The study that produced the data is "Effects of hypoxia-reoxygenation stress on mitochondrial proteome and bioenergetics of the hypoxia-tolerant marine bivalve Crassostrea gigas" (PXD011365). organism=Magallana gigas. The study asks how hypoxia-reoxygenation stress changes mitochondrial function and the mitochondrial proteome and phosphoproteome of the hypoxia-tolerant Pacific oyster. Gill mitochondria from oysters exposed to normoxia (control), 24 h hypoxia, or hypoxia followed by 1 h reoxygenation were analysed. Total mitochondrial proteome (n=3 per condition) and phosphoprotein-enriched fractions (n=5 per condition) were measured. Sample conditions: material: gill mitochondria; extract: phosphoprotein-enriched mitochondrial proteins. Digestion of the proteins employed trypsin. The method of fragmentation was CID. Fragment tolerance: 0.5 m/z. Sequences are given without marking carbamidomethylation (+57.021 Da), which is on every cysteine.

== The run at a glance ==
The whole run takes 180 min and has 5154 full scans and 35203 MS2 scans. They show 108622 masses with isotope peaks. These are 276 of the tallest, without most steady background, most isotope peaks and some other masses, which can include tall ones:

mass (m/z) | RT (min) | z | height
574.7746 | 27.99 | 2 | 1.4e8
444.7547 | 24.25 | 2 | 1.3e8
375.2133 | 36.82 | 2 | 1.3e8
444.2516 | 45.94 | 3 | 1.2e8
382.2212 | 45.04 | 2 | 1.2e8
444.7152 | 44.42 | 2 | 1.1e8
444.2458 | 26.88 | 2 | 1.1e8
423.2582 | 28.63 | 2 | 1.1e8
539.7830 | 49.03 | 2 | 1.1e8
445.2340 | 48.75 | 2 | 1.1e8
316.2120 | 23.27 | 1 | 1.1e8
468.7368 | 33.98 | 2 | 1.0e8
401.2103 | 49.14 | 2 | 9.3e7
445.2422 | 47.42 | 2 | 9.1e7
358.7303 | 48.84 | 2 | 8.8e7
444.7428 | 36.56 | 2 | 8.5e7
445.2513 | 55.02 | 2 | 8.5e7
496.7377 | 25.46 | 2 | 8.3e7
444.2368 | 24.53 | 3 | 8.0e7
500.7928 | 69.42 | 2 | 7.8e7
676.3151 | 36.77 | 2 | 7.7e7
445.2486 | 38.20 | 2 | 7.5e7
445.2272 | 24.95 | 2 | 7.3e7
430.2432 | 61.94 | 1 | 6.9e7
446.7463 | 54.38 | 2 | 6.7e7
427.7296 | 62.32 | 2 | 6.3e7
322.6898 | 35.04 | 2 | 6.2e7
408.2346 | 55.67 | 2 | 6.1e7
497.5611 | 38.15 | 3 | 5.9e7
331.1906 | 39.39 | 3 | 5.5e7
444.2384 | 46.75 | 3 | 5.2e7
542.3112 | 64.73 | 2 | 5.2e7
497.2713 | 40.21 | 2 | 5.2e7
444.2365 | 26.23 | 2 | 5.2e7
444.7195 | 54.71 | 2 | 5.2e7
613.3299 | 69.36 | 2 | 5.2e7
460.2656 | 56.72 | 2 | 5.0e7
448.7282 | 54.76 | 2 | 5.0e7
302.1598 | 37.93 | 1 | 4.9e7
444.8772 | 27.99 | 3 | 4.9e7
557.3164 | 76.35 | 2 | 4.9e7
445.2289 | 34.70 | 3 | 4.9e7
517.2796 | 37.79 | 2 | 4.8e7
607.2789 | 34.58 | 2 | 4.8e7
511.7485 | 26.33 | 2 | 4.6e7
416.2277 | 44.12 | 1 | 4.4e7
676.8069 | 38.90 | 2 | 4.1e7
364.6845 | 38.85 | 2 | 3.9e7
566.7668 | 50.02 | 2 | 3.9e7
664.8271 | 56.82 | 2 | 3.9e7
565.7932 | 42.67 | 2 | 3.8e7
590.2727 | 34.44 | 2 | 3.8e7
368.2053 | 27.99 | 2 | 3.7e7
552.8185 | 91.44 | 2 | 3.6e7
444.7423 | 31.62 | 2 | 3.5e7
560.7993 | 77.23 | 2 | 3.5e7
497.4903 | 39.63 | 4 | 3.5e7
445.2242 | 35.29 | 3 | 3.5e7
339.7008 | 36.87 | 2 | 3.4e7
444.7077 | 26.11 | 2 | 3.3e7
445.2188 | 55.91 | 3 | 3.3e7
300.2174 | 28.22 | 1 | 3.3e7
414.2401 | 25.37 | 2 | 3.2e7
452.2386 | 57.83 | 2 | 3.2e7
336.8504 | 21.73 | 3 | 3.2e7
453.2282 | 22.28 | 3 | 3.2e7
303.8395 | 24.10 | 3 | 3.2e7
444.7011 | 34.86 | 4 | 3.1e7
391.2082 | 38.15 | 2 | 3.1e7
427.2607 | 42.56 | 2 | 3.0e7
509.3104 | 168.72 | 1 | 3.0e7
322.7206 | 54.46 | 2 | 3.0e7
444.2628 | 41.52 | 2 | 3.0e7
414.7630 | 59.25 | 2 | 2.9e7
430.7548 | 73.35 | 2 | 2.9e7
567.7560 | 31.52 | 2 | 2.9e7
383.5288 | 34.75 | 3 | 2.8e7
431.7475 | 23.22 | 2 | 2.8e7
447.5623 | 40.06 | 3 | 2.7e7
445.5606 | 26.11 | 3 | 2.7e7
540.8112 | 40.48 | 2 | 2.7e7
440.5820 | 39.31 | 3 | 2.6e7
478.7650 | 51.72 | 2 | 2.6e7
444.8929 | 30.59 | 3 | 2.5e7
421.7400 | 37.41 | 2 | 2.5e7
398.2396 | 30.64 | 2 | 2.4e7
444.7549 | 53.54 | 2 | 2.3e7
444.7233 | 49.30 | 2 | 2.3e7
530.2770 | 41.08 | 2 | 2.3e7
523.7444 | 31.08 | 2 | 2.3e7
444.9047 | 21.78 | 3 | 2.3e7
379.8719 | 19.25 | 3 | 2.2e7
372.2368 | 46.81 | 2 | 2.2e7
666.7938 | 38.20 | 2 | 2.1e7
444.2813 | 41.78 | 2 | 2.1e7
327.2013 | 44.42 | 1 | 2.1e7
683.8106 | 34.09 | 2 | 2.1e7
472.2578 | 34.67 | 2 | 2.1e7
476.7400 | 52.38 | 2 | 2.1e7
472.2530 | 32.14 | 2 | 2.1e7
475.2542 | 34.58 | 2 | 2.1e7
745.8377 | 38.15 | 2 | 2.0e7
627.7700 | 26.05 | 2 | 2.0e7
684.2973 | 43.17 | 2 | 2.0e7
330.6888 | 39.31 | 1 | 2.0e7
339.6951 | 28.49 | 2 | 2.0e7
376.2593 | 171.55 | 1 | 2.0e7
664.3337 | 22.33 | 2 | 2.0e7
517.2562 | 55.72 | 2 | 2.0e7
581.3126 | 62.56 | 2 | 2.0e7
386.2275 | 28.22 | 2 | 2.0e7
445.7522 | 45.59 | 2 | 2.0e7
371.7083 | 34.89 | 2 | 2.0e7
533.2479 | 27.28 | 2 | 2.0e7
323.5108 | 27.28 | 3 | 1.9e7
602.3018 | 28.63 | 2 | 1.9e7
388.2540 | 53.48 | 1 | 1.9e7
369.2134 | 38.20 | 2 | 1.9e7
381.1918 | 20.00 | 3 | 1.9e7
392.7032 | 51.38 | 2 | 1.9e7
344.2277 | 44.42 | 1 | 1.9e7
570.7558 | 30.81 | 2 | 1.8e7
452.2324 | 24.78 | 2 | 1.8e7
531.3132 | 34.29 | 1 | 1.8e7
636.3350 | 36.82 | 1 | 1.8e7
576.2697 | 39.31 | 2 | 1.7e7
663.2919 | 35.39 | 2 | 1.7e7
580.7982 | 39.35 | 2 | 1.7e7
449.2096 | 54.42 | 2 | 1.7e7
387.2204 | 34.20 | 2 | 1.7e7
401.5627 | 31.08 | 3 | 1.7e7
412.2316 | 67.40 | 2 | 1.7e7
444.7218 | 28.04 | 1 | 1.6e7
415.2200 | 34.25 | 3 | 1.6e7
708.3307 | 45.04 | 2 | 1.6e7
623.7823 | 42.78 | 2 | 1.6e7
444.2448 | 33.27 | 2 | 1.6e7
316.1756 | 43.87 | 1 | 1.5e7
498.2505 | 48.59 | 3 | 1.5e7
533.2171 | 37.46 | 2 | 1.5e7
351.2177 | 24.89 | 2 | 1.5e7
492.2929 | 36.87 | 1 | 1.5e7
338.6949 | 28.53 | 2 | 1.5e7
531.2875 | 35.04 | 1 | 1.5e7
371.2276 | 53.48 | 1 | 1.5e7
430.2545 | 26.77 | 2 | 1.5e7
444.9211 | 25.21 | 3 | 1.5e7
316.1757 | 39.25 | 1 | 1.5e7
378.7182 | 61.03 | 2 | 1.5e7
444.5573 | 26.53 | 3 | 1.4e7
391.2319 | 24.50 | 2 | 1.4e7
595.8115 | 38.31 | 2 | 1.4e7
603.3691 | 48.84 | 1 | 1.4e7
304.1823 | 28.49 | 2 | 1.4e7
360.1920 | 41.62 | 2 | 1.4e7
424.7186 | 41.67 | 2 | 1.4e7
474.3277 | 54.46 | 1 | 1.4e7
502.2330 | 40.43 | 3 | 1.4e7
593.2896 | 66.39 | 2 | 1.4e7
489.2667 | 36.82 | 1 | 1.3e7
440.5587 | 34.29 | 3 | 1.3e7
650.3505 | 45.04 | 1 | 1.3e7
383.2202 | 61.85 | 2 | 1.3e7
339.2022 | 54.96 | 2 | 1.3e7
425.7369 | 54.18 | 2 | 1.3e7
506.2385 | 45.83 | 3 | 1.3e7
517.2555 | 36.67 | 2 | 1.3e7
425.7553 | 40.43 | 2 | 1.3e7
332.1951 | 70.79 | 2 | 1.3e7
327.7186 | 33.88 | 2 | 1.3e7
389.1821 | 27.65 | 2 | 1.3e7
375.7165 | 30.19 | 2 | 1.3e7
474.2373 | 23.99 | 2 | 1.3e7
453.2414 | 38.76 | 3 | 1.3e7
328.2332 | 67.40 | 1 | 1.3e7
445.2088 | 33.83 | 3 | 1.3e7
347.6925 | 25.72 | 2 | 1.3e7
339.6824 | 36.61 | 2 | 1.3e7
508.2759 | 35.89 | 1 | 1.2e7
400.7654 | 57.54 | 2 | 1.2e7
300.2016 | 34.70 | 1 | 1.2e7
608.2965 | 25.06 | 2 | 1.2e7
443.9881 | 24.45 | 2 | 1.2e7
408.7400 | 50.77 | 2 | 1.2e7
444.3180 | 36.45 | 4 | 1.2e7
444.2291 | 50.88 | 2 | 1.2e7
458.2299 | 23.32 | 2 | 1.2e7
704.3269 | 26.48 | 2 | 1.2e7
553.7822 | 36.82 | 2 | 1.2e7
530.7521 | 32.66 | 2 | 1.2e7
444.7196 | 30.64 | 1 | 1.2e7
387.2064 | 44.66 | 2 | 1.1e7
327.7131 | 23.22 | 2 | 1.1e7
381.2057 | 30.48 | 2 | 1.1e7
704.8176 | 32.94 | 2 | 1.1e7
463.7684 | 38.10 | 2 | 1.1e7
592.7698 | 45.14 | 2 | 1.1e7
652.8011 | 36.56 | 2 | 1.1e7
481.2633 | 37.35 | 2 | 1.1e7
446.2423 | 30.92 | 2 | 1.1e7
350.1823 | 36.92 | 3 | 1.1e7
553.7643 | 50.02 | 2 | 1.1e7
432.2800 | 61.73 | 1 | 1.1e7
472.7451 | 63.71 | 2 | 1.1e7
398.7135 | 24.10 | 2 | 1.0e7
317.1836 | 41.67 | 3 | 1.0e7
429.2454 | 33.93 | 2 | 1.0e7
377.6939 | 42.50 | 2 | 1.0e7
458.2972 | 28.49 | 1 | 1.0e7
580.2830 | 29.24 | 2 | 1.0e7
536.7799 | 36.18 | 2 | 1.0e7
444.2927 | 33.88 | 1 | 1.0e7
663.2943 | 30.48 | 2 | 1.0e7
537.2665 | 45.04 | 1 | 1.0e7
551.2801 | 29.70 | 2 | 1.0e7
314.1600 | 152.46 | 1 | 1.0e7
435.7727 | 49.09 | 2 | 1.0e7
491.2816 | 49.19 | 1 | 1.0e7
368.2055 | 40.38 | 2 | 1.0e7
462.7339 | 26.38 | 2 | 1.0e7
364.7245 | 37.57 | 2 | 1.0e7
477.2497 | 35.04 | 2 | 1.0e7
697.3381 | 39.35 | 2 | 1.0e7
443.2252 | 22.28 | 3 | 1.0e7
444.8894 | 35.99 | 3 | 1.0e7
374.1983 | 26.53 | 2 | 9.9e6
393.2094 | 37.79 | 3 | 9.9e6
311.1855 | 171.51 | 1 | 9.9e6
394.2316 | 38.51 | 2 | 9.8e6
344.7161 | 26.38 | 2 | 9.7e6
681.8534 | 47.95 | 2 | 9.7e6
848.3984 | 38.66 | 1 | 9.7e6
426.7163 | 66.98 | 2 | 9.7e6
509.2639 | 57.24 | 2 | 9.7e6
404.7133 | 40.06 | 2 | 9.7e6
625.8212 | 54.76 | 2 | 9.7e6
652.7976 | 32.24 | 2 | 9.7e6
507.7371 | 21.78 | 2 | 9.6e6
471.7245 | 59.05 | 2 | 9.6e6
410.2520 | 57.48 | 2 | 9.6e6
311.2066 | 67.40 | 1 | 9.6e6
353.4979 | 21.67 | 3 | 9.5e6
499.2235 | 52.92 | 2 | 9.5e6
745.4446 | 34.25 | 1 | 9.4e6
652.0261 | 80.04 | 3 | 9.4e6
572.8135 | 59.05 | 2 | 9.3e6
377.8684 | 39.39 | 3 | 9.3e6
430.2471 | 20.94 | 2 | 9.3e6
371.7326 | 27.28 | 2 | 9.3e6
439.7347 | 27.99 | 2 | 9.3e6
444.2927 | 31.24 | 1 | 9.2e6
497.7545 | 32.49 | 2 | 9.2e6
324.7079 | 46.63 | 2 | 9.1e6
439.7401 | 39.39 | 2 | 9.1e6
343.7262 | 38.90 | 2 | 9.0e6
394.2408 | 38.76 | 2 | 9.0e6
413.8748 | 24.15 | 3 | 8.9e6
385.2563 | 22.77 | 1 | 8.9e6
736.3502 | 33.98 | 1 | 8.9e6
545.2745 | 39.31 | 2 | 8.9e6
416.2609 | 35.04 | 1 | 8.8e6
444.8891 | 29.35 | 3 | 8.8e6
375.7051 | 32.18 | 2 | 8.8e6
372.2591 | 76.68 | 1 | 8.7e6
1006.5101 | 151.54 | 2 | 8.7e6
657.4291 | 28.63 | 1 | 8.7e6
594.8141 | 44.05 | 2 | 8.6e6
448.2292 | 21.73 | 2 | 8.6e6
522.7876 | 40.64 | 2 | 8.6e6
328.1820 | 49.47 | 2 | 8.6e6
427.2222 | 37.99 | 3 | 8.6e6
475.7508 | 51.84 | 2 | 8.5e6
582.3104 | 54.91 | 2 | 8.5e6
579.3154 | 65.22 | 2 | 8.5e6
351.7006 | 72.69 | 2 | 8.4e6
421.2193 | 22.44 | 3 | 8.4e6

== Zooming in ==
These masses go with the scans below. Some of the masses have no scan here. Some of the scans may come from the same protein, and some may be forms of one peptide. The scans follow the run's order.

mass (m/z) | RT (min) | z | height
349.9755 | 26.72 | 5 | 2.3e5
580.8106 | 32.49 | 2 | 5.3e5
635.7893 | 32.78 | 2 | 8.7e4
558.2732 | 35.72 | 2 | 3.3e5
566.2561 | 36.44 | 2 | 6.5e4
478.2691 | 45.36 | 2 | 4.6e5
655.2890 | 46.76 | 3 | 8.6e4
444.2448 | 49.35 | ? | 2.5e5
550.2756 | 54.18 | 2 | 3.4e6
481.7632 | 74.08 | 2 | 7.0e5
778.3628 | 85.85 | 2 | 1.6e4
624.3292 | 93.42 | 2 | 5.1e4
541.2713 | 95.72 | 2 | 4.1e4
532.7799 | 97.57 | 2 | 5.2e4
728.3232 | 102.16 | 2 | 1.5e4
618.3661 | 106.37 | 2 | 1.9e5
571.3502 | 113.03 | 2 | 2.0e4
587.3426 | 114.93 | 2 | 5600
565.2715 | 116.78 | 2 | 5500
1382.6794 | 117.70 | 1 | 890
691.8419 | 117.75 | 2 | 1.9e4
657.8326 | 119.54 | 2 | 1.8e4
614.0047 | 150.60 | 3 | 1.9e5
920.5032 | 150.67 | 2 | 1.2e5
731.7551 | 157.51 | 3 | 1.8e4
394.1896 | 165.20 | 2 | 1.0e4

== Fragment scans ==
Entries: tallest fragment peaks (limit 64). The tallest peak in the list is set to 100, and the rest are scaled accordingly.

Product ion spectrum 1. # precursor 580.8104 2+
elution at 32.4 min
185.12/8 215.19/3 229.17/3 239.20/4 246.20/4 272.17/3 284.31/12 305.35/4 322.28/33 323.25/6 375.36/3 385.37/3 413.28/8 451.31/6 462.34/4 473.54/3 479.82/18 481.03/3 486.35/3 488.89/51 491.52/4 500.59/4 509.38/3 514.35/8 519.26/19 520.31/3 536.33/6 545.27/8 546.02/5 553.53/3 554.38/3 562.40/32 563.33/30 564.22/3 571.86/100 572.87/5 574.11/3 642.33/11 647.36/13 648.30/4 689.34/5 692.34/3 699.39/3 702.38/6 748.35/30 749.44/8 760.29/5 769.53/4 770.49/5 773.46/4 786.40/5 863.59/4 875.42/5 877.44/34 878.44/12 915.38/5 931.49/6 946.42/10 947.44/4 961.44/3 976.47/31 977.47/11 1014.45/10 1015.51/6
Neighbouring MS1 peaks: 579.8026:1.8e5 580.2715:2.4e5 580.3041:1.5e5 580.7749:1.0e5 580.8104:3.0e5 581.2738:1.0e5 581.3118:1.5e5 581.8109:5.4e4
Top candidate: ALVETQGSEVK
Chance of being right: 0.99
From: Chaperone activity of bc1 complex-like, mitochondrial (CGI_10013295, K1Q3G8, Magallana gigas)
Peak annotations: 246.20: y2 +VK | 375.36: y3 +E | 462.34: y4 +S | 519.26: y5 +G | 647.36: y6 +Q | 748.35: y7 +T | 877.44: y8 +E | 976.47: y9 +V | 488.89: y9 2+ | 545.27: y10 2+ +L | 185.12: b2 +AL | 284.31: b3 +V | 413.28: b4 +E | 514.35: b5 +T | 642.33: b6 +Q | 699.39: b7 +G | 786.40: b8 +S | 915.38: b9 +E | 1014.45: b10 +V | 229.17: y2-NH3 | 479.82: y9-H2O 2+ | 571.86: precursor-H2O 2+ | 520.31: y5 iso1 | 648.30: y6 iso1 | 749.44: y7 iso1 | 878.44: y8 iso1 | 977.47: y9 iso1 | 1015.51: b10 iso1

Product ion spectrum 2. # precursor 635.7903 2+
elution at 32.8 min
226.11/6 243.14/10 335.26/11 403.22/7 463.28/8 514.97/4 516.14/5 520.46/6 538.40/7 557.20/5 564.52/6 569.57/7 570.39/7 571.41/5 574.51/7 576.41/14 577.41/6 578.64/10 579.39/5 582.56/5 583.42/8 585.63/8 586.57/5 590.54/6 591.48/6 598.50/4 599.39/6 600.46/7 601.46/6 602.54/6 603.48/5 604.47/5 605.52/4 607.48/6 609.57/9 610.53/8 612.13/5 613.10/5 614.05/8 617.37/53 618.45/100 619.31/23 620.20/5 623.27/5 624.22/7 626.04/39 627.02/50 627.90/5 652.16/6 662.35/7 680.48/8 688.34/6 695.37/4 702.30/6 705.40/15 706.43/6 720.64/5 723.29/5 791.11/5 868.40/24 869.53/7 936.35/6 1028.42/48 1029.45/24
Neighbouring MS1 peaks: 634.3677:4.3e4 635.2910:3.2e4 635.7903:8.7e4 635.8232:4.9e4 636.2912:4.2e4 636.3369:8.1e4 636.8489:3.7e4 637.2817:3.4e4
Top candidate: NQCYELQSTK
Chance of being right: 0.99
From: Neuroglobin-1 (CGI_10027926, K1RX51, Magallana gigas)
Peak annotations: 335.26: y3 +STK | 463.28: y4 +Q | 576.41: y5 +L | 705.40: y6 +E | 868.40: y7 +Y | 1028.42: y8 +C | 243.14: b2 +NQ | 403.22: b3 +C | 695.37: b5 +YE | 936.35: b7 +LQ | 688.34: y6-NH3 | 226.11: b2-NH3 | 627.02: precursor-H2O 2+ | 577.41: y5 iso1 | 706.43: y6 iso1 | 869.53: y7 iso1 | 1029.45: y8 iso1

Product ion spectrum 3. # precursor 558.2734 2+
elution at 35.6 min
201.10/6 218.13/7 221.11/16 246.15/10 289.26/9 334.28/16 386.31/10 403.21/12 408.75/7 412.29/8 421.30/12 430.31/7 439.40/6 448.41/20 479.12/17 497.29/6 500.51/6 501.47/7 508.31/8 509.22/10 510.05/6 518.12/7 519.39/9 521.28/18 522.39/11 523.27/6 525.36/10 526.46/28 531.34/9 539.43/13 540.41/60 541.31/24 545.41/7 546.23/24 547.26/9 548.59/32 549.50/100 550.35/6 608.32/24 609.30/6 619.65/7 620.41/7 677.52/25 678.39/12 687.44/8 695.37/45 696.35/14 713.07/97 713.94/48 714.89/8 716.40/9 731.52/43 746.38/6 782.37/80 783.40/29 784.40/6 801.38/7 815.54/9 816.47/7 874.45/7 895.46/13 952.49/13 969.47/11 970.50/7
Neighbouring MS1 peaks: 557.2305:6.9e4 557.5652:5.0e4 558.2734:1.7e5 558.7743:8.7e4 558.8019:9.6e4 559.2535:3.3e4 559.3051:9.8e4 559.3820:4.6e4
Top candidate: YGLSSSGM(+15.99)AVK
Chance of being right: 0.99
From: Integrin alpha second immunoglobulin-like domain-containing protein (A0A8W8M8W7, Magallana gigas)
Peak annotations: 246.15: y2 +VK | 521.28: y5 +GM(+15.99)A | 608.32: y6 +S | 695.37: y7 +S | 782.37: y8 +S | 895.46: y9 +L | 448.41: y9 2+ | 952.49: y10 +G | 221.11: b2 +YG | 334.28: b3 +L | 421.30: b4 +S | 508.31: b5 +S | 969.47: b10 | 403.21: b4-H2O | 549.50: precursor-H2O 2+ | 609.30: y6 iso1 | 696.35: y7 iso1 | 783.40: y8 iso1 | 970.50: b10 iso1

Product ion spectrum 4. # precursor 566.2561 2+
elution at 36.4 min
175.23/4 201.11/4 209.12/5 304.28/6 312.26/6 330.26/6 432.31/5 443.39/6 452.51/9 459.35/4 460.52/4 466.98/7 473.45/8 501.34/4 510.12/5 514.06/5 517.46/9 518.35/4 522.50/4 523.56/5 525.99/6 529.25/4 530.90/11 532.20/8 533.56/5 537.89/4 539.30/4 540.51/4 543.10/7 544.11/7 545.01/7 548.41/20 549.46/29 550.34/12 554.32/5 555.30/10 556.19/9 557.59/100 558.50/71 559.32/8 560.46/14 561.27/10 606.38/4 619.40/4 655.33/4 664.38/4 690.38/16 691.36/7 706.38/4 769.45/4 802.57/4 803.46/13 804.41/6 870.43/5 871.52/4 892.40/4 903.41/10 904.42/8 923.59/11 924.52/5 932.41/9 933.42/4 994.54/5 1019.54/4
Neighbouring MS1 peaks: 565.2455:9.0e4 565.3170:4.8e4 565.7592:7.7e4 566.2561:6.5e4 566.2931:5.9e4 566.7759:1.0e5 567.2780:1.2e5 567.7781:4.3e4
Top candidate: unidentified

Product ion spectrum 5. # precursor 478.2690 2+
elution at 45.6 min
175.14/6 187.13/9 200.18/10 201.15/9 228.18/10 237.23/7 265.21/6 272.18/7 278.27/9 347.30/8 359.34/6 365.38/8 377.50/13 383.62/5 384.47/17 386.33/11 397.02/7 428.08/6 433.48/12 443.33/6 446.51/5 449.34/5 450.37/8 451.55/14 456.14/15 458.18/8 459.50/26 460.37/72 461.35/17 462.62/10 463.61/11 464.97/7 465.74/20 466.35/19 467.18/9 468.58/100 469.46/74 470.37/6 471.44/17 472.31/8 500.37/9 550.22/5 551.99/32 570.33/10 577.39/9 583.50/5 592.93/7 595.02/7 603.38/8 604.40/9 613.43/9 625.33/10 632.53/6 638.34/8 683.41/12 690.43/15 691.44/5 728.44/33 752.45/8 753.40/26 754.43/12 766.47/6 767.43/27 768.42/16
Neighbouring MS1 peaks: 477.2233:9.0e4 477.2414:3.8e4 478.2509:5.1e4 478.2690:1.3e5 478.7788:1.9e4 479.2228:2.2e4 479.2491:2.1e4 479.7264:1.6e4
Top candidate: no confident match

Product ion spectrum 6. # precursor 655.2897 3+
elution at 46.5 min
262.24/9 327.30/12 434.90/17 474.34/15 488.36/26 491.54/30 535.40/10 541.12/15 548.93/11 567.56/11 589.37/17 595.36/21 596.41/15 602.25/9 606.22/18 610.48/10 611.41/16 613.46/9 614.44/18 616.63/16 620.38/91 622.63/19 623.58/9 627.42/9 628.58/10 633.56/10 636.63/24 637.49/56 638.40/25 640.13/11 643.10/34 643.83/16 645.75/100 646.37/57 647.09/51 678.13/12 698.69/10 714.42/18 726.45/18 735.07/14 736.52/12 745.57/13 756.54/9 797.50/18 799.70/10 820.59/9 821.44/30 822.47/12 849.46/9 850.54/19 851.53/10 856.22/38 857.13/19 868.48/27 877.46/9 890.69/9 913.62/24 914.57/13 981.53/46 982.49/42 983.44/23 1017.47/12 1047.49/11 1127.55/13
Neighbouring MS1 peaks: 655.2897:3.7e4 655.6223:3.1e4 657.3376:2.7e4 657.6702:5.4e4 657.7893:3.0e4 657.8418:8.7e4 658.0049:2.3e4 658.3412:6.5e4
Top candidate: none found

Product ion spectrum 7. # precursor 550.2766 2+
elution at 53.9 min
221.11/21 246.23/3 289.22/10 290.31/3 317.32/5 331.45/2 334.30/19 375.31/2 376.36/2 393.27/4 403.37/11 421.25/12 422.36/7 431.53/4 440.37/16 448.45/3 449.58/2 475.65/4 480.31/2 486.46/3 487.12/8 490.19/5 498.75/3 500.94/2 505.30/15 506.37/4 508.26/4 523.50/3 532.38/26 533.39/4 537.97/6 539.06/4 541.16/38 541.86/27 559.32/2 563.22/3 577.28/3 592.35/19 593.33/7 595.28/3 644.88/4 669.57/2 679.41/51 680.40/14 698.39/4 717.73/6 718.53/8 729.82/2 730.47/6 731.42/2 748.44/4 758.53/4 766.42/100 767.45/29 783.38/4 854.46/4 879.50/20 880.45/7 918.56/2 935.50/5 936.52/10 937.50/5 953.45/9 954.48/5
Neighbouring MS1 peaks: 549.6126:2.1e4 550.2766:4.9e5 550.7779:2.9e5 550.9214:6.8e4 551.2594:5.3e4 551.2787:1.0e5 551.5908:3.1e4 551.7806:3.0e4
Relative to scan 3, this peptide measures about 15.99 Da lighter. The peaks in common include scan 3's b2, b3, b4, b5 and y2. Moved by the same mass: scan 3's b10 to 953.45, y5 to 505.30, y6 to 592.35, y7 to 679.41, y8 to 766.42.
Top candidate: YGLSSSGMAVK
Chance of being right: 0.99
From: Integrin alpha second immunoglobulin-like domain-containing protein (A0A8W8M8W7, Magallana gigas)
Peak annotations: 246.23: y2 +VK | 317.32: y3 +A | 505.30: y5 +GM | 592.35: y6 +S | 679.41: y7 +S | 766.42: y8 +S | 879.50: y9 +L | 440.37: y9 2+ | 936.52: y10 +G | 221.11: b2 +YG | 334.30: b3 +L | 421.25: b4 +S | 508.26: b5 +S | 595.28: b6 +S | 783.38: b8 +GM | 854.46: b9 +A | 953.45: b10 +V | 748.44: y8-H2O | 918.56: y10-H2O | 403.37: b4-H2O | 490.19: b5-H2O | 577.28: b6-H2O | 935.50: b10-H2O | 393.27: a4 | 480.31: a5 | 541.16: precursor-H2O 2+ | 506.37: y5 iso1 | 593.33: y6 iso1 | 680.40: y7 iso1 | 767.45: y8 iso1 | 880.45: y9 iso1 | 937.50: y10 iso1 | 954.48: b10 iso1

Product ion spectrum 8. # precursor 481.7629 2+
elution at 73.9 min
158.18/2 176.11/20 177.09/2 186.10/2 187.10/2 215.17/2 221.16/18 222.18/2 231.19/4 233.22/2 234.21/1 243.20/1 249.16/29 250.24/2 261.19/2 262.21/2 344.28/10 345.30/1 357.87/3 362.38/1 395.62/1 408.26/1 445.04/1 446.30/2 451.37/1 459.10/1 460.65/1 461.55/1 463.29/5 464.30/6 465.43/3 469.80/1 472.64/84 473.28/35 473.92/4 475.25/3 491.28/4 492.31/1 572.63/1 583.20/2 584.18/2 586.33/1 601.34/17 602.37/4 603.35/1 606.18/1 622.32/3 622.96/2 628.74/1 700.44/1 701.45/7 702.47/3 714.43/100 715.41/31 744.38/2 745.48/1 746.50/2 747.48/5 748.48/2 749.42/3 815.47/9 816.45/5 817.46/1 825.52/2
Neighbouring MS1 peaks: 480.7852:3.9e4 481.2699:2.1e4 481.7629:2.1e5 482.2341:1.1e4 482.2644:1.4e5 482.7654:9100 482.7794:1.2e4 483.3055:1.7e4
Top candidate: FTLEPIDK
Chance of being right: 0.99
From: Integrin alpha second immunoglobulin-like domain-containing protein (A0A8W8M8W7, Magallana gigas)
Peak annotations: 601.34: y5 | 714.43: y6 +L | 357.87: y6 2+ | 815.47: y7 +T | 249.16: b2 +FT | 491.28: b4 +LE | 701.45: b6 +PI | 816.45: b7 +D | 231.19: b2-H2O | 344.28: b3-H2O | 221.16: a2 | 463.29: a4 | 472.64: precursor-H2O 2+ | 492.31: b4 iso1 | 602.37: y5 iso1 | 702.47: b6 iso1 | 715.41: y6 iso1 | 817.46: b7 iso1

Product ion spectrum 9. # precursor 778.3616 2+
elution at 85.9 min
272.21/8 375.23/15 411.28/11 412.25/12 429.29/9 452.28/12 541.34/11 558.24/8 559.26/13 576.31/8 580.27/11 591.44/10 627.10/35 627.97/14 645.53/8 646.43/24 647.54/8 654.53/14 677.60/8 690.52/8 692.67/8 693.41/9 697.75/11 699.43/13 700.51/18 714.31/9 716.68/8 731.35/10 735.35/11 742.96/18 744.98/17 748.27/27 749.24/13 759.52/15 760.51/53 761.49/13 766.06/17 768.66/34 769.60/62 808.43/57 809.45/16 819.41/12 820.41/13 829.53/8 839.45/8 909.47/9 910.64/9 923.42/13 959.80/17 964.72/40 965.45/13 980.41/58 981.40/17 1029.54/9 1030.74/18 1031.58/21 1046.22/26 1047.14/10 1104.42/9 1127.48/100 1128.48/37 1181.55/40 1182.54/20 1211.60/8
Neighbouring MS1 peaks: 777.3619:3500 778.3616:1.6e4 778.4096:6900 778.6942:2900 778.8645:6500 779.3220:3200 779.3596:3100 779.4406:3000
Top candidate: ASNGVFGDPCVGTFK
Chance of being right: 0.99
From: SUEL-type lectin domain-containing protein (A0A8W8JVI8, Magallana gigas)
Peak annotations: 452.28: y4 | 808.43: y7 +PCV | 923.42: y8 +D | 980.41: y9 +G | 1127.48: y10 +F | 699.43: y13 2+ +NGV | 742.96: y14 2+ +S | 429.29: b5 | 576.31: b6 +F | 748.27: b8 +GD | 1104.42: b11 +PCV | 693.41: y6-H2O | 690.52: y13-H2O 2+ | 411.28: b5-H2O | 412.25: b5-NH3 | 558.24: b6-H2O | 559.26: b6-NH3 | 731.35: b8-NH3 | 769.60: precursor-H2O 2+ | 749.24: b8 iso1 | 809.45: y7 iso1 | 981.40: y9 iso1 | 1128.48: y10 iso1

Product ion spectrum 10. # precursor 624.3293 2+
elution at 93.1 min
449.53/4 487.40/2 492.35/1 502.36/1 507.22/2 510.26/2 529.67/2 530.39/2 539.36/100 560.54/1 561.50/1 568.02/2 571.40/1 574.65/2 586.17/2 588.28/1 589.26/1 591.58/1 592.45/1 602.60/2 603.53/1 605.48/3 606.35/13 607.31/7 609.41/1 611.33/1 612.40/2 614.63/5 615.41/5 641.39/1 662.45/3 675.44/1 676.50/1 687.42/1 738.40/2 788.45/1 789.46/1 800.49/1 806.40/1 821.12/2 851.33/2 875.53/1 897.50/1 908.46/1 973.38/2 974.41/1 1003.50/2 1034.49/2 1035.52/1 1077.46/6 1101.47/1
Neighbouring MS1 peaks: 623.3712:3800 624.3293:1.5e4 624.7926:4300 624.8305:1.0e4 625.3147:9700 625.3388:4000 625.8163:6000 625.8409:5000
Top candidate: VAPEIDSFELK
Chance of being right: 0.75
From: Integrin alpha second immunoglobulin-like domain-containing protein (A0A8W8M8W7, Magallana gigas), if the peptide is right
Peak annotations: 738.40: y6 | 1077.46: y9 +PEI | 539.36: y9 2+ | 574.65: y10 2+ +A | 605.48: y5-H2O | 606.35: y5-NH3 | 615.41: precursor-H2O 2+

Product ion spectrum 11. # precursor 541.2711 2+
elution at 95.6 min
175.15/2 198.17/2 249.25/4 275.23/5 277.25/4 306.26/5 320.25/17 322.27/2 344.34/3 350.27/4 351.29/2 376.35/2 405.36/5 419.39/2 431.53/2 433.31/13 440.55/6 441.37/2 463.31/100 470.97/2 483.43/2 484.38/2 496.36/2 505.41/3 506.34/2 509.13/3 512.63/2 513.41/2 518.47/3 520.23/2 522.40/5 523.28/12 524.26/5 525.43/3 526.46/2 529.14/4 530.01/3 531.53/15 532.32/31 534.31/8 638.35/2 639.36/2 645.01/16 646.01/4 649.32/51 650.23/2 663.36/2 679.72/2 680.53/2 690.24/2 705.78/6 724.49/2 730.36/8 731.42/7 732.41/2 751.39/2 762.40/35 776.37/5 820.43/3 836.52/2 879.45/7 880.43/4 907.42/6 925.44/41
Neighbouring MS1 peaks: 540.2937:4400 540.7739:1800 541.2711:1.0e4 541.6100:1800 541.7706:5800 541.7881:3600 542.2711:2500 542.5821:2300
Top candidate: GVYIDDLMR
Chance of being right: 0.99
From: Chaperone activity of bc1 complex-like, mitochondrial (CGI_10013295, K1Q3G8, Magallana gigas)
Peak annotations: 175.15: y1 +R | 306.26: y2 +M | 419.39: y3 +L | 534.31: y4 +D | 649.32: y5 +D | 762.40: y6 +I | 925.44: y7 +Y | 463.31: y7 2+ | 320.25: b3 +GVY | 433.31: b4 +I | 663.36: b6 +DD | 776.37: b7 +L | 879.45: a8 | 532.32: precursor-H2O 2+ | 650.23: y5 iso1

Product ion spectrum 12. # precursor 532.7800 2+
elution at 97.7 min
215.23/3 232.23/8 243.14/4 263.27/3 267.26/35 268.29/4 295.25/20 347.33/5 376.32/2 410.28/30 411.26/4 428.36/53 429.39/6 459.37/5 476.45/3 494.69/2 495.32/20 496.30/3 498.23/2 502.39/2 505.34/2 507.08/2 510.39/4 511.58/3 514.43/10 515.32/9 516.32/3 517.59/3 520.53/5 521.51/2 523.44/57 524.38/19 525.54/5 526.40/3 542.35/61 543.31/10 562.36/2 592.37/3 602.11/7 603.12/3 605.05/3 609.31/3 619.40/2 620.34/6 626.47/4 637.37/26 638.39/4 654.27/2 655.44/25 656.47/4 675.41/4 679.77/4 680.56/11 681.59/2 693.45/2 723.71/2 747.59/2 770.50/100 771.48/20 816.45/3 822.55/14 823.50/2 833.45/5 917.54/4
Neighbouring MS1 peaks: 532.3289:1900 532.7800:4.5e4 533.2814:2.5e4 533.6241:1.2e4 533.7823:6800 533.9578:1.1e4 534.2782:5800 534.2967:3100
Top candidate: FFDINPVGR
Chance of being right: 0.99
From: Cystic fibrosis transmembrane conductance regulator (A0A8W8IQ92, Magallana gigas)
Peak annotations: 232.23: y2 +GR | 428.36: y4 +PV | 542.35: y5 +N | 655.44: y6 +I | 770.50: y7 +D | 917.54: y8 +F | 459.37: y8 2+ | 295.25: b2 +FF | 410.28: b3 +D | 637.37: b5 +IN | 833.45: b7 +PV | 505.34: b4-H2O | 619.40: b5-H2O | 620.34: b5-NH3 | 816.45: b7-NH3 | 267.26: a2 | 495.32: a4 | 429.39: y4 iso1 | 543.31: y5 iso1 | 656.47: y6 iso1 | 771.48: y7 iso1

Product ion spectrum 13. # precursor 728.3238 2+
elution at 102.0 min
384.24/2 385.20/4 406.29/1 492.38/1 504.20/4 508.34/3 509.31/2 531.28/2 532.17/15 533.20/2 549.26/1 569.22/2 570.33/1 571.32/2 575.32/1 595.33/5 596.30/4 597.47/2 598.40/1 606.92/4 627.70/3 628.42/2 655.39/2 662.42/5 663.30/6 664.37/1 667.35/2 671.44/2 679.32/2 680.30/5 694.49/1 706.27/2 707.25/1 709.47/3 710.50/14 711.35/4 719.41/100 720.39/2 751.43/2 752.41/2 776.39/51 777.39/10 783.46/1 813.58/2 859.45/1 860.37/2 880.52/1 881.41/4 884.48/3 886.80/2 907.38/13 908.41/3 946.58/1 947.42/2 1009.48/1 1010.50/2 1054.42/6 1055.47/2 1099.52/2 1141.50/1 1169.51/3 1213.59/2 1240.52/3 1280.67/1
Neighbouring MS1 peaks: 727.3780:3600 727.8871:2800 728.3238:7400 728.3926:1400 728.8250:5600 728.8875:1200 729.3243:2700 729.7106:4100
Top candidate: QSADFMPSWQMK
Chance of being right: 0.99
From: Chaperone activity of bc1 complex-like, mitochondrial (CGI_10013295, K1Q3G8, Magallana gigas)
Peak annotations: 679.32: y5 | 776.39: y6 +P | 907.38: y7 +M | 1054.42: y8 +F | 1169.51: y9 +D | 1240.52: y10 +A | 680.30: b6 | 385.20: b4-NH3 | 532.17: b5-NH3 | 663.30: b6-NH3 | 719.41: precursor-H2O 2+ | 533.20: b5-NH3 iso1 | 664.37: b6-NH3 iso1 | 908.41: y7 iso1 | 1055.47: y8 iso1

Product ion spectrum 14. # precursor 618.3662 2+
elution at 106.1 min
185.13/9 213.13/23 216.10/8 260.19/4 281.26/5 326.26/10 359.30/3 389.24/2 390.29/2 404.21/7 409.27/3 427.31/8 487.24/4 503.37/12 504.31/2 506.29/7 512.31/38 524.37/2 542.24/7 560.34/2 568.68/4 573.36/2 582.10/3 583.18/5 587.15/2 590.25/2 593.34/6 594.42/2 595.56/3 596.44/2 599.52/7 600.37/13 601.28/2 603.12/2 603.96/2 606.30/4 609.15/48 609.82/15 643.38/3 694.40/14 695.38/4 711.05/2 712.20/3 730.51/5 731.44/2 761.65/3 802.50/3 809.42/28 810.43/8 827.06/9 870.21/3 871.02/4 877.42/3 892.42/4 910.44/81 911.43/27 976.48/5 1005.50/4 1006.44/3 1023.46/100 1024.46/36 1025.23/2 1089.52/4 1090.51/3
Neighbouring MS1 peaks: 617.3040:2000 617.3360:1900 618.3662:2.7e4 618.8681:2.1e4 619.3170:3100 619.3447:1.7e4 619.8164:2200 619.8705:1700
Top candidate: VLITDTSFVLK
Chance of being right: 0.99
From: a variant or close relative of Integrin alpha second immunoglobulin-like domain-containing protein (A0A8W8M8W7, Magallana gigas)
Peak annotations: 260.19: y2 +LK | 359.30: y3 +V | 506.29: y4 +F | 593.34: y5 +S | 694.40: y6 +T | 809.42: y7 +D | 910.44: y8 +T | 1023.46: y9 +I | 512.31: y9 2+ | 213.13: b2 +VL | 326.26: b3 +I | 427.31: b4 +T | 542.24: b5 +D | 643.38: b6 +T | 730.51: b7 +S | 877.42: b8 +F | 976.48: b9 +V | 1089.52: b10 +L | 892.42: y8-H2O | 1005.50: y9-H2O | 503.37: y9-H2O 2+ | 409.27: b4-H2O | 524.37: b5-H2O | 185.13: a2 | 609.15: precursor-H2O 2+ | 594.42: y5 iso1 | 695.38: y6 iso1 | 731.44: b7 iso1 | 810.43: y7 iso1 | 911.43: y8 iso1 | 1024.46: y9 iso1 | 1090.51: b10 iso1

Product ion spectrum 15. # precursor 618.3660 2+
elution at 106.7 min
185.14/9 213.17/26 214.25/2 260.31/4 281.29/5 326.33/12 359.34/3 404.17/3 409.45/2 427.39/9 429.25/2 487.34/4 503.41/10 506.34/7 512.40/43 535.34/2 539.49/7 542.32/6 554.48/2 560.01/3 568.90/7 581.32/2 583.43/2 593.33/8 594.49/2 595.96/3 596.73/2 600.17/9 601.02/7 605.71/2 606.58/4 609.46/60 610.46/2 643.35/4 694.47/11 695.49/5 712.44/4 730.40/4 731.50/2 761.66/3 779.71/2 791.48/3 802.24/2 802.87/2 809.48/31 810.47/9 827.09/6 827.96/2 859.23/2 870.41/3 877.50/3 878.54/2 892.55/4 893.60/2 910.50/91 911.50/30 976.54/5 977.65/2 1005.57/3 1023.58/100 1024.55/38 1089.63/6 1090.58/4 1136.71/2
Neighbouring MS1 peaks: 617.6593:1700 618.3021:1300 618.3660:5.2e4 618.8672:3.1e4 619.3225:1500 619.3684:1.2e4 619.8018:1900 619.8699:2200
Same precursor as scan 14. Shared peaks include that scan's y3, y4, y5, y6, y7, y8, y9 and y9 2+.
Top candidate: VLITDTSFVLK
Chance of being right: 0.99
From: a variant or close relative of Integrin alpha second immunoglobulin-like domain-containing protein (A0A8W8M8W7, Magallana gigas)
Peak annotations: 260.31: y2 +LK | 359.34: y3 +V | 506.34: y4 +F | 593.33: y5 +S | 694.47: y6 +T | 809.48: y7 +D | 910.50: y8 +T | 1023.58: y9 +I | 512.40: y9 2+ | 568.90: y10 2+ +L | 213.17: b2 +VL | 326.33: b3 +I | 427.39: b4 +T | 542.32: b5 +D | 643.35: b6 +T | 730.40: b7 +S | 877.50: b8 +F | 976.54: b9 +V | 1089.63: b10 +L | 791.48: y7-H2O | 892.55: y8-H2O | 1005.57: y9-H2O | 503.41: y9-H2O 2+ | 712.44: b7-H2O | 185.14: a2 | 609.46: precursor-H2O 2+ | 594.49: y5 iso1 | 695.49: y6 iso1 | 731.50: b7 iso1 | 810.47: y7 iso1 | 878.54: b8 iso1 | 893.60: y8-H2O iso1 | 911.50: y8 iso1 | 977.65: b9 iso1 | 1024.55: y9 iso1 | 1090.58: b10 iso1

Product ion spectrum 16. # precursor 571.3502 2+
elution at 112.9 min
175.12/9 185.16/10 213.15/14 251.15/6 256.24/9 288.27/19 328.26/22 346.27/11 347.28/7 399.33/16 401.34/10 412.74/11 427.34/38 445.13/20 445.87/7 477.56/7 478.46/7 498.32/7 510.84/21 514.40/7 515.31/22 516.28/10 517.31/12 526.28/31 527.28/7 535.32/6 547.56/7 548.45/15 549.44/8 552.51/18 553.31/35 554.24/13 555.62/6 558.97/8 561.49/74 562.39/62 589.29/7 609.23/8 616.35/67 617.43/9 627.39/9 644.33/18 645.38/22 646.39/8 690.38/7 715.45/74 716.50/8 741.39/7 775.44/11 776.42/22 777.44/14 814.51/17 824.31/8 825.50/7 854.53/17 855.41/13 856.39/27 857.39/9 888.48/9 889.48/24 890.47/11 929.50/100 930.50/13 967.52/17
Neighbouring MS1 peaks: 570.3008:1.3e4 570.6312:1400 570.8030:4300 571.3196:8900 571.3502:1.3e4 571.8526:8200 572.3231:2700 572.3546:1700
Top candidate: IVDVVTNLLR
Chance of being right: 0.99
From: dynamin GTPase (CGI_10003697, K1QY12, Magallana gigas)
Peak annotations: 175.12: y1 +R | 288.27: y2 +L | 401.34: y3 +L | 515.31: y4 +N | 616.35: y5 +T | 715.45: y6 +V | 814.51: y7 +V | 929.50: y8 +D | 213.15: b2 +IV | 328.26: b3 +D | 427.34: b4 +V | 526.28: b5 +V | 627.39: b6 +T | 741.39: b7 +N | 854.53: b8 +L | 967.52: b9 +L | 185.16: a2 | 516.28: y4 iso1 | 527.28: b5 iso1 | 617.43: y5 iso1 | 716.50: y6 iso1 | 930.50: y8 iso1

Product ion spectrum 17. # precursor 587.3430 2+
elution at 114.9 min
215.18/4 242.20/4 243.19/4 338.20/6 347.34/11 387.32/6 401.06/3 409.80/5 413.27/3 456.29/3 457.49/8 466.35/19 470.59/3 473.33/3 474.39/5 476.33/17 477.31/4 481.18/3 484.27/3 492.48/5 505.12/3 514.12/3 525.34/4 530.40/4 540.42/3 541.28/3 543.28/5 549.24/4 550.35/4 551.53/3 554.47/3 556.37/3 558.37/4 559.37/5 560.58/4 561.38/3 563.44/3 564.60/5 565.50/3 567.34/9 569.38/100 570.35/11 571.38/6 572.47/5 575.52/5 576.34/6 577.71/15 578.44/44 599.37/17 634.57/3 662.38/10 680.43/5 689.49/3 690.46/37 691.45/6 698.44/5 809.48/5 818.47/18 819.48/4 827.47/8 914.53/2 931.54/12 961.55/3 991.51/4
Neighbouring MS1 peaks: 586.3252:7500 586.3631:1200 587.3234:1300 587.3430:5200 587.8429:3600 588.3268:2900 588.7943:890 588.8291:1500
Top candidate: ELLQTLESLK
Chance of being right: 0.90
From: SH3 domain-binding glutamic acid-rich protein (CGI_10017640, K1R2P2, Magallana gigas)
Peak annotations: 347.34: y3 +SLK | 476.33: y4 +E | 690.46: y6 +TL | 818.47: y7 +Q | 931.54: y8 +L | 484.27: b4 | 698.44: b6 +TL | 827.47: b7 +E | 242.20: y2-H2O | 338.20: b3-H2O | 567.34: b5-H2O | 680.43: b6-H2O | 809.48: b7-H2O | 215.18: a2 | 456.29: a4 | 466.35: b4-H2O or y8 2+ | 578.44: precursor-H2O 2+ | 477.31: y4 iso1 | 691.45: y6 iso1 | 819.48: y7 iso1

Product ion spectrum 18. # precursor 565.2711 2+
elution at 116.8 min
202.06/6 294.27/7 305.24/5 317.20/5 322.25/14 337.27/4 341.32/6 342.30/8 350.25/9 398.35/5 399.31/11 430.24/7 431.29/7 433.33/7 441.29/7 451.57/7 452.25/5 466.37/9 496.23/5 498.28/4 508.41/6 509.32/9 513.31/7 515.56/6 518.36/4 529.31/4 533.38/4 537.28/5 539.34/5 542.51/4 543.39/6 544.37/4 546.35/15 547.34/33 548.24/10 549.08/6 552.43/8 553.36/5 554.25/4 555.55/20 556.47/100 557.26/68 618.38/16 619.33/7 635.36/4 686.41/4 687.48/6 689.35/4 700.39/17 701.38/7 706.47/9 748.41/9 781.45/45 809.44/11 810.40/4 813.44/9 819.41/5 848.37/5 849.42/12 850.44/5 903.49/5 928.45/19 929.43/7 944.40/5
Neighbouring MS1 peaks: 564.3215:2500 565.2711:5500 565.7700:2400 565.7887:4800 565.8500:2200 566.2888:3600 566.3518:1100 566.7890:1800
Top candidate: NSDLMQFFK
Chance of being right: 0.99
From: Uncharacterized protein (A0A8W8MUB9, Magallana gigas)
Peak annotations: 294.27: y2 +FK | 441.29: y3 +F | 700.39: y5 +MQ | 813.44: y6 +L | 928.45: y7 +D | 202.06: b2 +NS | 317.20: b3 +D | 430.24: b4 +L | 689.35: b6 +MQ | 543.39: b5-H2O | 819.41: b7-NH3 | 556.47: precursor-H2O 2+ | 701.38: y5 iso1 | 929.43: y7 iso1

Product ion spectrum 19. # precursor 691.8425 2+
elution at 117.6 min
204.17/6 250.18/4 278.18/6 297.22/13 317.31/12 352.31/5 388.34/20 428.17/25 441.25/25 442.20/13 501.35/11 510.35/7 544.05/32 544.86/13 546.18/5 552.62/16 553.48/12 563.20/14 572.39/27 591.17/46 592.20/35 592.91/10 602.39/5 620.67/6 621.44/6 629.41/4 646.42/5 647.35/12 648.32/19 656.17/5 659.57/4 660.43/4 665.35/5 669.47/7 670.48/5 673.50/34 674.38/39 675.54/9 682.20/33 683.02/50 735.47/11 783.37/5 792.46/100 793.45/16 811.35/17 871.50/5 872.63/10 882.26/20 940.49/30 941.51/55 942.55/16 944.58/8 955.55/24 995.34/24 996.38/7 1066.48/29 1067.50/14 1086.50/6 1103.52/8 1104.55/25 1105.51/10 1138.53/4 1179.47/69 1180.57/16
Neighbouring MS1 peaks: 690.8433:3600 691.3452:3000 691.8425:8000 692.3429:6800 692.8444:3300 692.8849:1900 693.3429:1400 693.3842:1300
Top candidate: (-17.03)-QGQMYGYALAIGK
Chance of being right: 0.99
From: Integrin alpha second immunoglobulin-like domain-containing protein (A0A8W8M8W7, Magallana gigas)
Peak annotations: 204.17: y2 +GK | 317.31: y3 +I | 388.34: y4 +A | 501.35: y5 +L | 572.39: y6 +A | 735.47: y7 +Y | 792.46: y8 +G | 955.55: y9 +Y | 1086.50: y10 +M | 544.05: y10 2+ | 297.22: b3 +(-17.03)-QGQ | 428.17: b4 +M | 591.17: b5 +Y | 648.32: b6 +G | 811.35: b7 +Y | 882.26: b8 +A | 995.34: b9 +L | 1066.48: b10 +A | 1179.47: b11 +I | 563.20: a5 | 783.37: a7 | 683.02: precursor-H2O 2+ | 793.45: y8 iso1 | 996.38: b9 iso1 | 1067.50: b10 iso1 | 1180.57: b11 iso1

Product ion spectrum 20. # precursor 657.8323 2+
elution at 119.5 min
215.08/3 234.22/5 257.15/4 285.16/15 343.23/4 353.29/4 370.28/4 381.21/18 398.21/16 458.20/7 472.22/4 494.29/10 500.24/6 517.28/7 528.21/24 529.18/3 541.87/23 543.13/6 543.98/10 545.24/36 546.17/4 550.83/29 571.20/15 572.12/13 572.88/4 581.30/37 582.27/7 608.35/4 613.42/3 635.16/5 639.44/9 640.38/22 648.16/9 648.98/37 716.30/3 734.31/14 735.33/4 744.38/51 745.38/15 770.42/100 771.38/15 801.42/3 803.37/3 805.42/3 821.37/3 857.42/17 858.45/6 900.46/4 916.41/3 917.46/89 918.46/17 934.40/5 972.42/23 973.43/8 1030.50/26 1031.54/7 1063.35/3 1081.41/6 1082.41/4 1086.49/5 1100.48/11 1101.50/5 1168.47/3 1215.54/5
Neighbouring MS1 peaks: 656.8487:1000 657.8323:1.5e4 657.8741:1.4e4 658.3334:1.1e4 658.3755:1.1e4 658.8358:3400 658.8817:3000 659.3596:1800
Top candidate: VDQDLYSLFSK
Chance of being right: 0.99
From: G-protein coupled receptors family 3 profile domain-containing protein (A0A8W8K829, Magallana gigas)
Peak annotations: 234.22: y2 +SK | 381.21: y3 +F | 494.29: y4 +L | 581.30: y5 +S | 744.38: y6 +Y | 857.42: y7 +L | 972.42: y8 +D | 1100.48: y9 +Q | 550.83: y9 2+ | 1215.54: y10 +D | 608.35: y10 2+ | 215.08: b2 +VD | 343.23: b3 +Q | 458.20: b4 +D | 571.20: b5 +L | 734.31: b6 +Y | 821.37: b7 +S | 934.40: b8 +L | 1081.41: b9 +F | 1168.47: b10 +S | 541.87: y9-H2O 2+ | 716.30: b6-H2O | 803.37: b7-H2O | 916.41: b8-H2O | 917.46: b8-NH3 | 648.98: precursor-H2O 2+ | 582.27: y5 iso1 | 735.33: b6 iso1 | 745.38: y6 iso1 | 858.45: y7 iso1 | 918.46: b8-NH3 iso1 | 973.43: y8 iso1 | 1082.41: b9 iso1 | 1101.50: y9 iso1

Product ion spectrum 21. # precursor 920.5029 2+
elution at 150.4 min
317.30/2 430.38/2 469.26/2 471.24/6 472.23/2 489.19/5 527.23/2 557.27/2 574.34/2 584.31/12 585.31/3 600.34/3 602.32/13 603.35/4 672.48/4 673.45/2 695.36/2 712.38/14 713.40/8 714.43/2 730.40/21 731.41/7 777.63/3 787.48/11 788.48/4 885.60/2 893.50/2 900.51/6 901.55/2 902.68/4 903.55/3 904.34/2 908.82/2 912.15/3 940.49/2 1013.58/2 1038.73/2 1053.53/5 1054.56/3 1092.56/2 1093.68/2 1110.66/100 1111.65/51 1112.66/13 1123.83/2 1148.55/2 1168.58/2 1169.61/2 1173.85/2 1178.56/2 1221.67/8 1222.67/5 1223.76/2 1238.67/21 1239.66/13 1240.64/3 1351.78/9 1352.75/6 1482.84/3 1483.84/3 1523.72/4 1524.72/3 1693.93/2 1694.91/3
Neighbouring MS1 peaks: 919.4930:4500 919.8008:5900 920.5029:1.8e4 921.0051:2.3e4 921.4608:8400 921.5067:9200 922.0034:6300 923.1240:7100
Top candidate: GSAAAMLQPLLDNQIGLK
Chance of being right: 0.99
From: Proteasome subunit beta (A0A8W8L850, Magallana gigas)
Peak annotations: 317.30: y3 +GLK | 430.38: y4 +I | 672.48: y6 +NQ | 787.48: y7 +D | 900.51: y8 +L | 1013.58: y9 +L | 1110.66: y10 +P | 1238.67: y11 +Q | 1351.78: y12 +L | 1482.84: y13 +M | 777.63: y14 2+ +A | 489.19: b6 | 602.32: b7 +L | 730.40: b8 +Q | 940.49: b10 +PL | 1053.53: b11 +L | 1168.58: b12 +D | 1523.72: b15 +NQI | 1693.93: b17 +GL | 1092.56: y10-H2O | 1093.68: y10-NH3 | 1221.67: y11-NH3 | 471.24: b6-H2O | 584.31: b7-H2O | 712.38: b8-H2O | 574.34: a7 | 603.35: b7 iso1 | 673.45: y6 iso1 | 731.41: b8 iso1 | 788.48: y7 iso1 | 901.55: y8 iso1 | 1054.56: b11 iso1 | 1111.65: y10 iso1 | 1222.67: y11-NH3 iso1 | 1239.66: y11 iso1 | 1352.75: y12 iso1 | 1483.84: y13 iso1 | 1524.72: b15 iso1

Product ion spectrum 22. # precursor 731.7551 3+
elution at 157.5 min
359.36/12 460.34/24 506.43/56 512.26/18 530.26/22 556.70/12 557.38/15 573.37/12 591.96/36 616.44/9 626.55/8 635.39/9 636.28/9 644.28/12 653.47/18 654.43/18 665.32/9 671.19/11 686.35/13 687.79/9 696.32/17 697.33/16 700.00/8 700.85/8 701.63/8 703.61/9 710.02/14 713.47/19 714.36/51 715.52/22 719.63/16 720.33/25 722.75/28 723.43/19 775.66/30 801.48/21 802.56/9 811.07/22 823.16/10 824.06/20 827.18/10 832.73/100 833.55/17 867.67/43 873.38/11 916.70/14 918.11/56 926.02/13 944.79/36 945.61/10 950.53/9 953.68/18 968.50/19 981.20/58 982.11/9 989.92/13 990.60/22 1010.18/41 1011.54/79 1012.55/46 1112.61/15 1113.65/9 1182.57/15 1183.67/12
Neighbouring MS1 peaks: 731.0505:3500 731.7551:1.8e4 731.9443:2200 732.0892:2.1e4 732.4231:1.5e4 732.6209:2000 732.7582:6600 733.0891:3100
Top candidate: TLESVNPLGGLTPLDILTAIR
Chance of being right: 0.99
From: dynamin GTPase (CGI_10003697, K1QY12, Magallana gigas)
Peak annotations: 359.36: y3 +AIR | 460.34: y4 +T | 573.37: y5 +L | 686.35: y6 +I | 801.48: y7 +D | 1011.54: y9 +PL | 506.43: y9 2+ | 1112.61: y10 +T | 775.66: y15 2+ | 832.73: y16 2+ +N | 926.02: y18 2+ +SV | 530.26: b5 | 644.28: b6 +N | 968.50: b10 | 1182.57: b12 +LT | 591.96: b12 2+ | 811.07: b16 2+ | 867.67: b17 2+ +L | 918.11: b18 2+ +T | 953.68: b19 2+ +A | 1010.18: b20 2+ +I | 981.20: y19-H2O 2+ | 512.26: b5-H2O | 950.53: b10-H2O | 944.79: b19-H2O 2+ | 802.56: y7 iso1 | 1012.55: y9 iso1 | 1113.65: y10 iso1 | 1183.67: b12 iso1

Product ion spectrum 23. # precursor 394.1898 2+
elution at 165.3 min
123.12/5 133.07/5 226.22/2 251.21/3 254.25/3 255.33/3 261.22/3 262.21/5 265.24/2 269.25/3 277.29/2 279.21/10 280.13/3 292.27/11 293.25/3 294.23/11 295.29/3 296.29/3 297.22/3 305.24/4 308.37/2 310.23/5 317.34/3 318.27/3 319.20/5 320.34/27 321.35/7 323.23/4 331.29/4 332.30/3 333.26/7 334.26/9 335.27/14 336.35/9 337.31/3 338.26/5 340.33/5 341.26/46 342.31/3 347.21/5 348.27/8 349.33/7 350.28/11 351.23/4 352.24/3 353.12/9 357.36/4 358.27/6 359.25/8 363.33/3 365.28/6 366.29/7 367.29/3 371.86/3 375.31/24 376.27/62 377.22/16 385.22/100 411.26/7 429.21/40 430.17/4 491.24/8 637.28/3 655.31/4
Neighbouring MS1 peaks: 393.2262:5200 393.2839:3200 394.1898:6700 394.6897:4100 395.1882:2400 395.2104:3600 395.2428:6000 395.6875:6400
Top candidate: no peptide assigned

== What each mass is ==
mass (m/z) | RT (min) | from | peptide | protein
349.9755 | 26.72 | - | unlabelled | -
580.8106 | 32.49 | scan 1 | ALVETQGSEVK | Chaperone activity of bc1 complex-like, mitochondrial (K1Q3G8)
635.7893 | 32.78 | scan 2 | NQCYELQSTK | Neuroglobin-1 (K1RX51)
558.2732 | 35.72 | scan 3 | YGLSSSGM(+15.99)AVK | Integrin alpha second immunoglobulin-like domain-containing protein (A0A8W8M8W7)
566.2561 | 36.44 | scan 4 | unlabelled | -
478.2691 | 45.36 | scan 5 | unlabelled | -
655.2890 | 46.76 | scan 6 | unlabelled | -
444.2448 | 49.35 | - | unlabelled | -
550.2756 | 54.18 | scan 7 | YGLSSSGMAVK | Integrin alpha second immunoglobulin-like domain-containing protein (A0A8W8M8W7)
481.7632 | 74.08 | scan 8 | FTLEPIDK | Integrin alpha second immunoglobulin-like domain-containing protein (A0A8W8M8W7)
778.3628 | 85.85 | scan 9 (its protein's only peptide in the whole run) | ASNGVFGDPCVGTFK | SUEL-type lectin domain-containing protein (A0A8W8JVI8) (rests on one peptide)
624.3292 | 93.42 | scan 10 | VAPEIDSFELK (uncertain) | Integrin alpha second immunoglobulin-like domain-containing protein (A0A8W8M8W7), if the peptide is right
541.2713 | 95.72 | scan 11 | GVYIDDLMR | Chaperone activity of bc1 complex-like, mitochondrial (K1Q3G8)
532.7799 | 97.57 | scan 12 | FFDINPVGR | Cystic fibrosis transmembrane conductance regulator (A0A8W8IQ92)
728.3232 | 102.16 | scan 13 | QSADFMPSWQMK | Chaperone activity of bc1 complex-like, mitochondrial (K1Q3G8)
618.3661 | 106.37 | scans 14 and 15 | VLITDTSFVLK | a variant or close relative of Integrin alpha second immunoglobulin-like domain-containing protein (A0A8W8M8W7)
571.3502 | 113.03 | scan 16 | IVDVVTNLLR | dynamin GTPase (K1QY12)
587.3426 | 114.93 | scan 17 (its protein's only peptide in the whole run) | ELLQTLESLK | SH3 domain-binding glutamic acid-rich protein (K1R2P2) (rests on one peptide)
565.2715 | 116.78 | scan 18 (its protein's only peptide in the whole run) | NSDLMQFFK | Uncharacterized protein (A0A8W8MUB9) (rests on one peptide)
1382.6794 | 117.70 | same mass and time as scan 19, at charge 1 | (-17.03)-QGQMYGYALAIGK | Integrin alpha second immunoglobulin-like domain-containing protein (A0A8W8M8W7)
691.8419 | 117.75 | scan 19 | (-17.03)-QGQMYGYALAIGK | Integrin alpha second immunoglobulin-like domain-containing protein (A0A8W8M8W7)
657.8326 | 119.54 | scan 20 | VDQDLYSLFSK | G-protein coupled receptors family 3 profile domain-containing protein (A0A8W8K829)
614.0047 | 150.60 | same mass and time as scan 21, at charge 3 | GSAAAMLQPLLDNQIGLK | Proteasome subunit beta (A0A8W8L850)
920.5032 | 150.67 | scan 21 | GSAAAMLQPLLDNQIGLK | Proteasome subunit beta (A0A8W8L850)
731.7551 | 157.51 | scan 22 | TLESVNPLGGLTPLDILTAIR | dynamin GTPase (K1QY12)
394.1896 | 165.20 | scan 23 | unlabelled | -

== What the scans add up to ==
- Scans 1, 11 and 13: 3 peptides of Chaperone activity of bc1 complex-like, mitochondrial (CGI_10013295, K1Q3G8, Magallana gigas). These scans cover residues 40-50, 619-630 and 705-713 of its 968 residues.
- Scans 3, 7, 8, 14, 15 and 19: 4 peptides of Integrin alpha second immunoglobulin-like domain-containing protein (A0A8W8M8W7, Magallana gigas) or of its close relatives. Scan 10 may belong here too.
- Scans 16 and 22: 2 peptides of dynamin GTPase (CGI_10003697, K1QY12, Magallana gigas). These scans cover residues 377-397 and 462-471 of its 688 residues.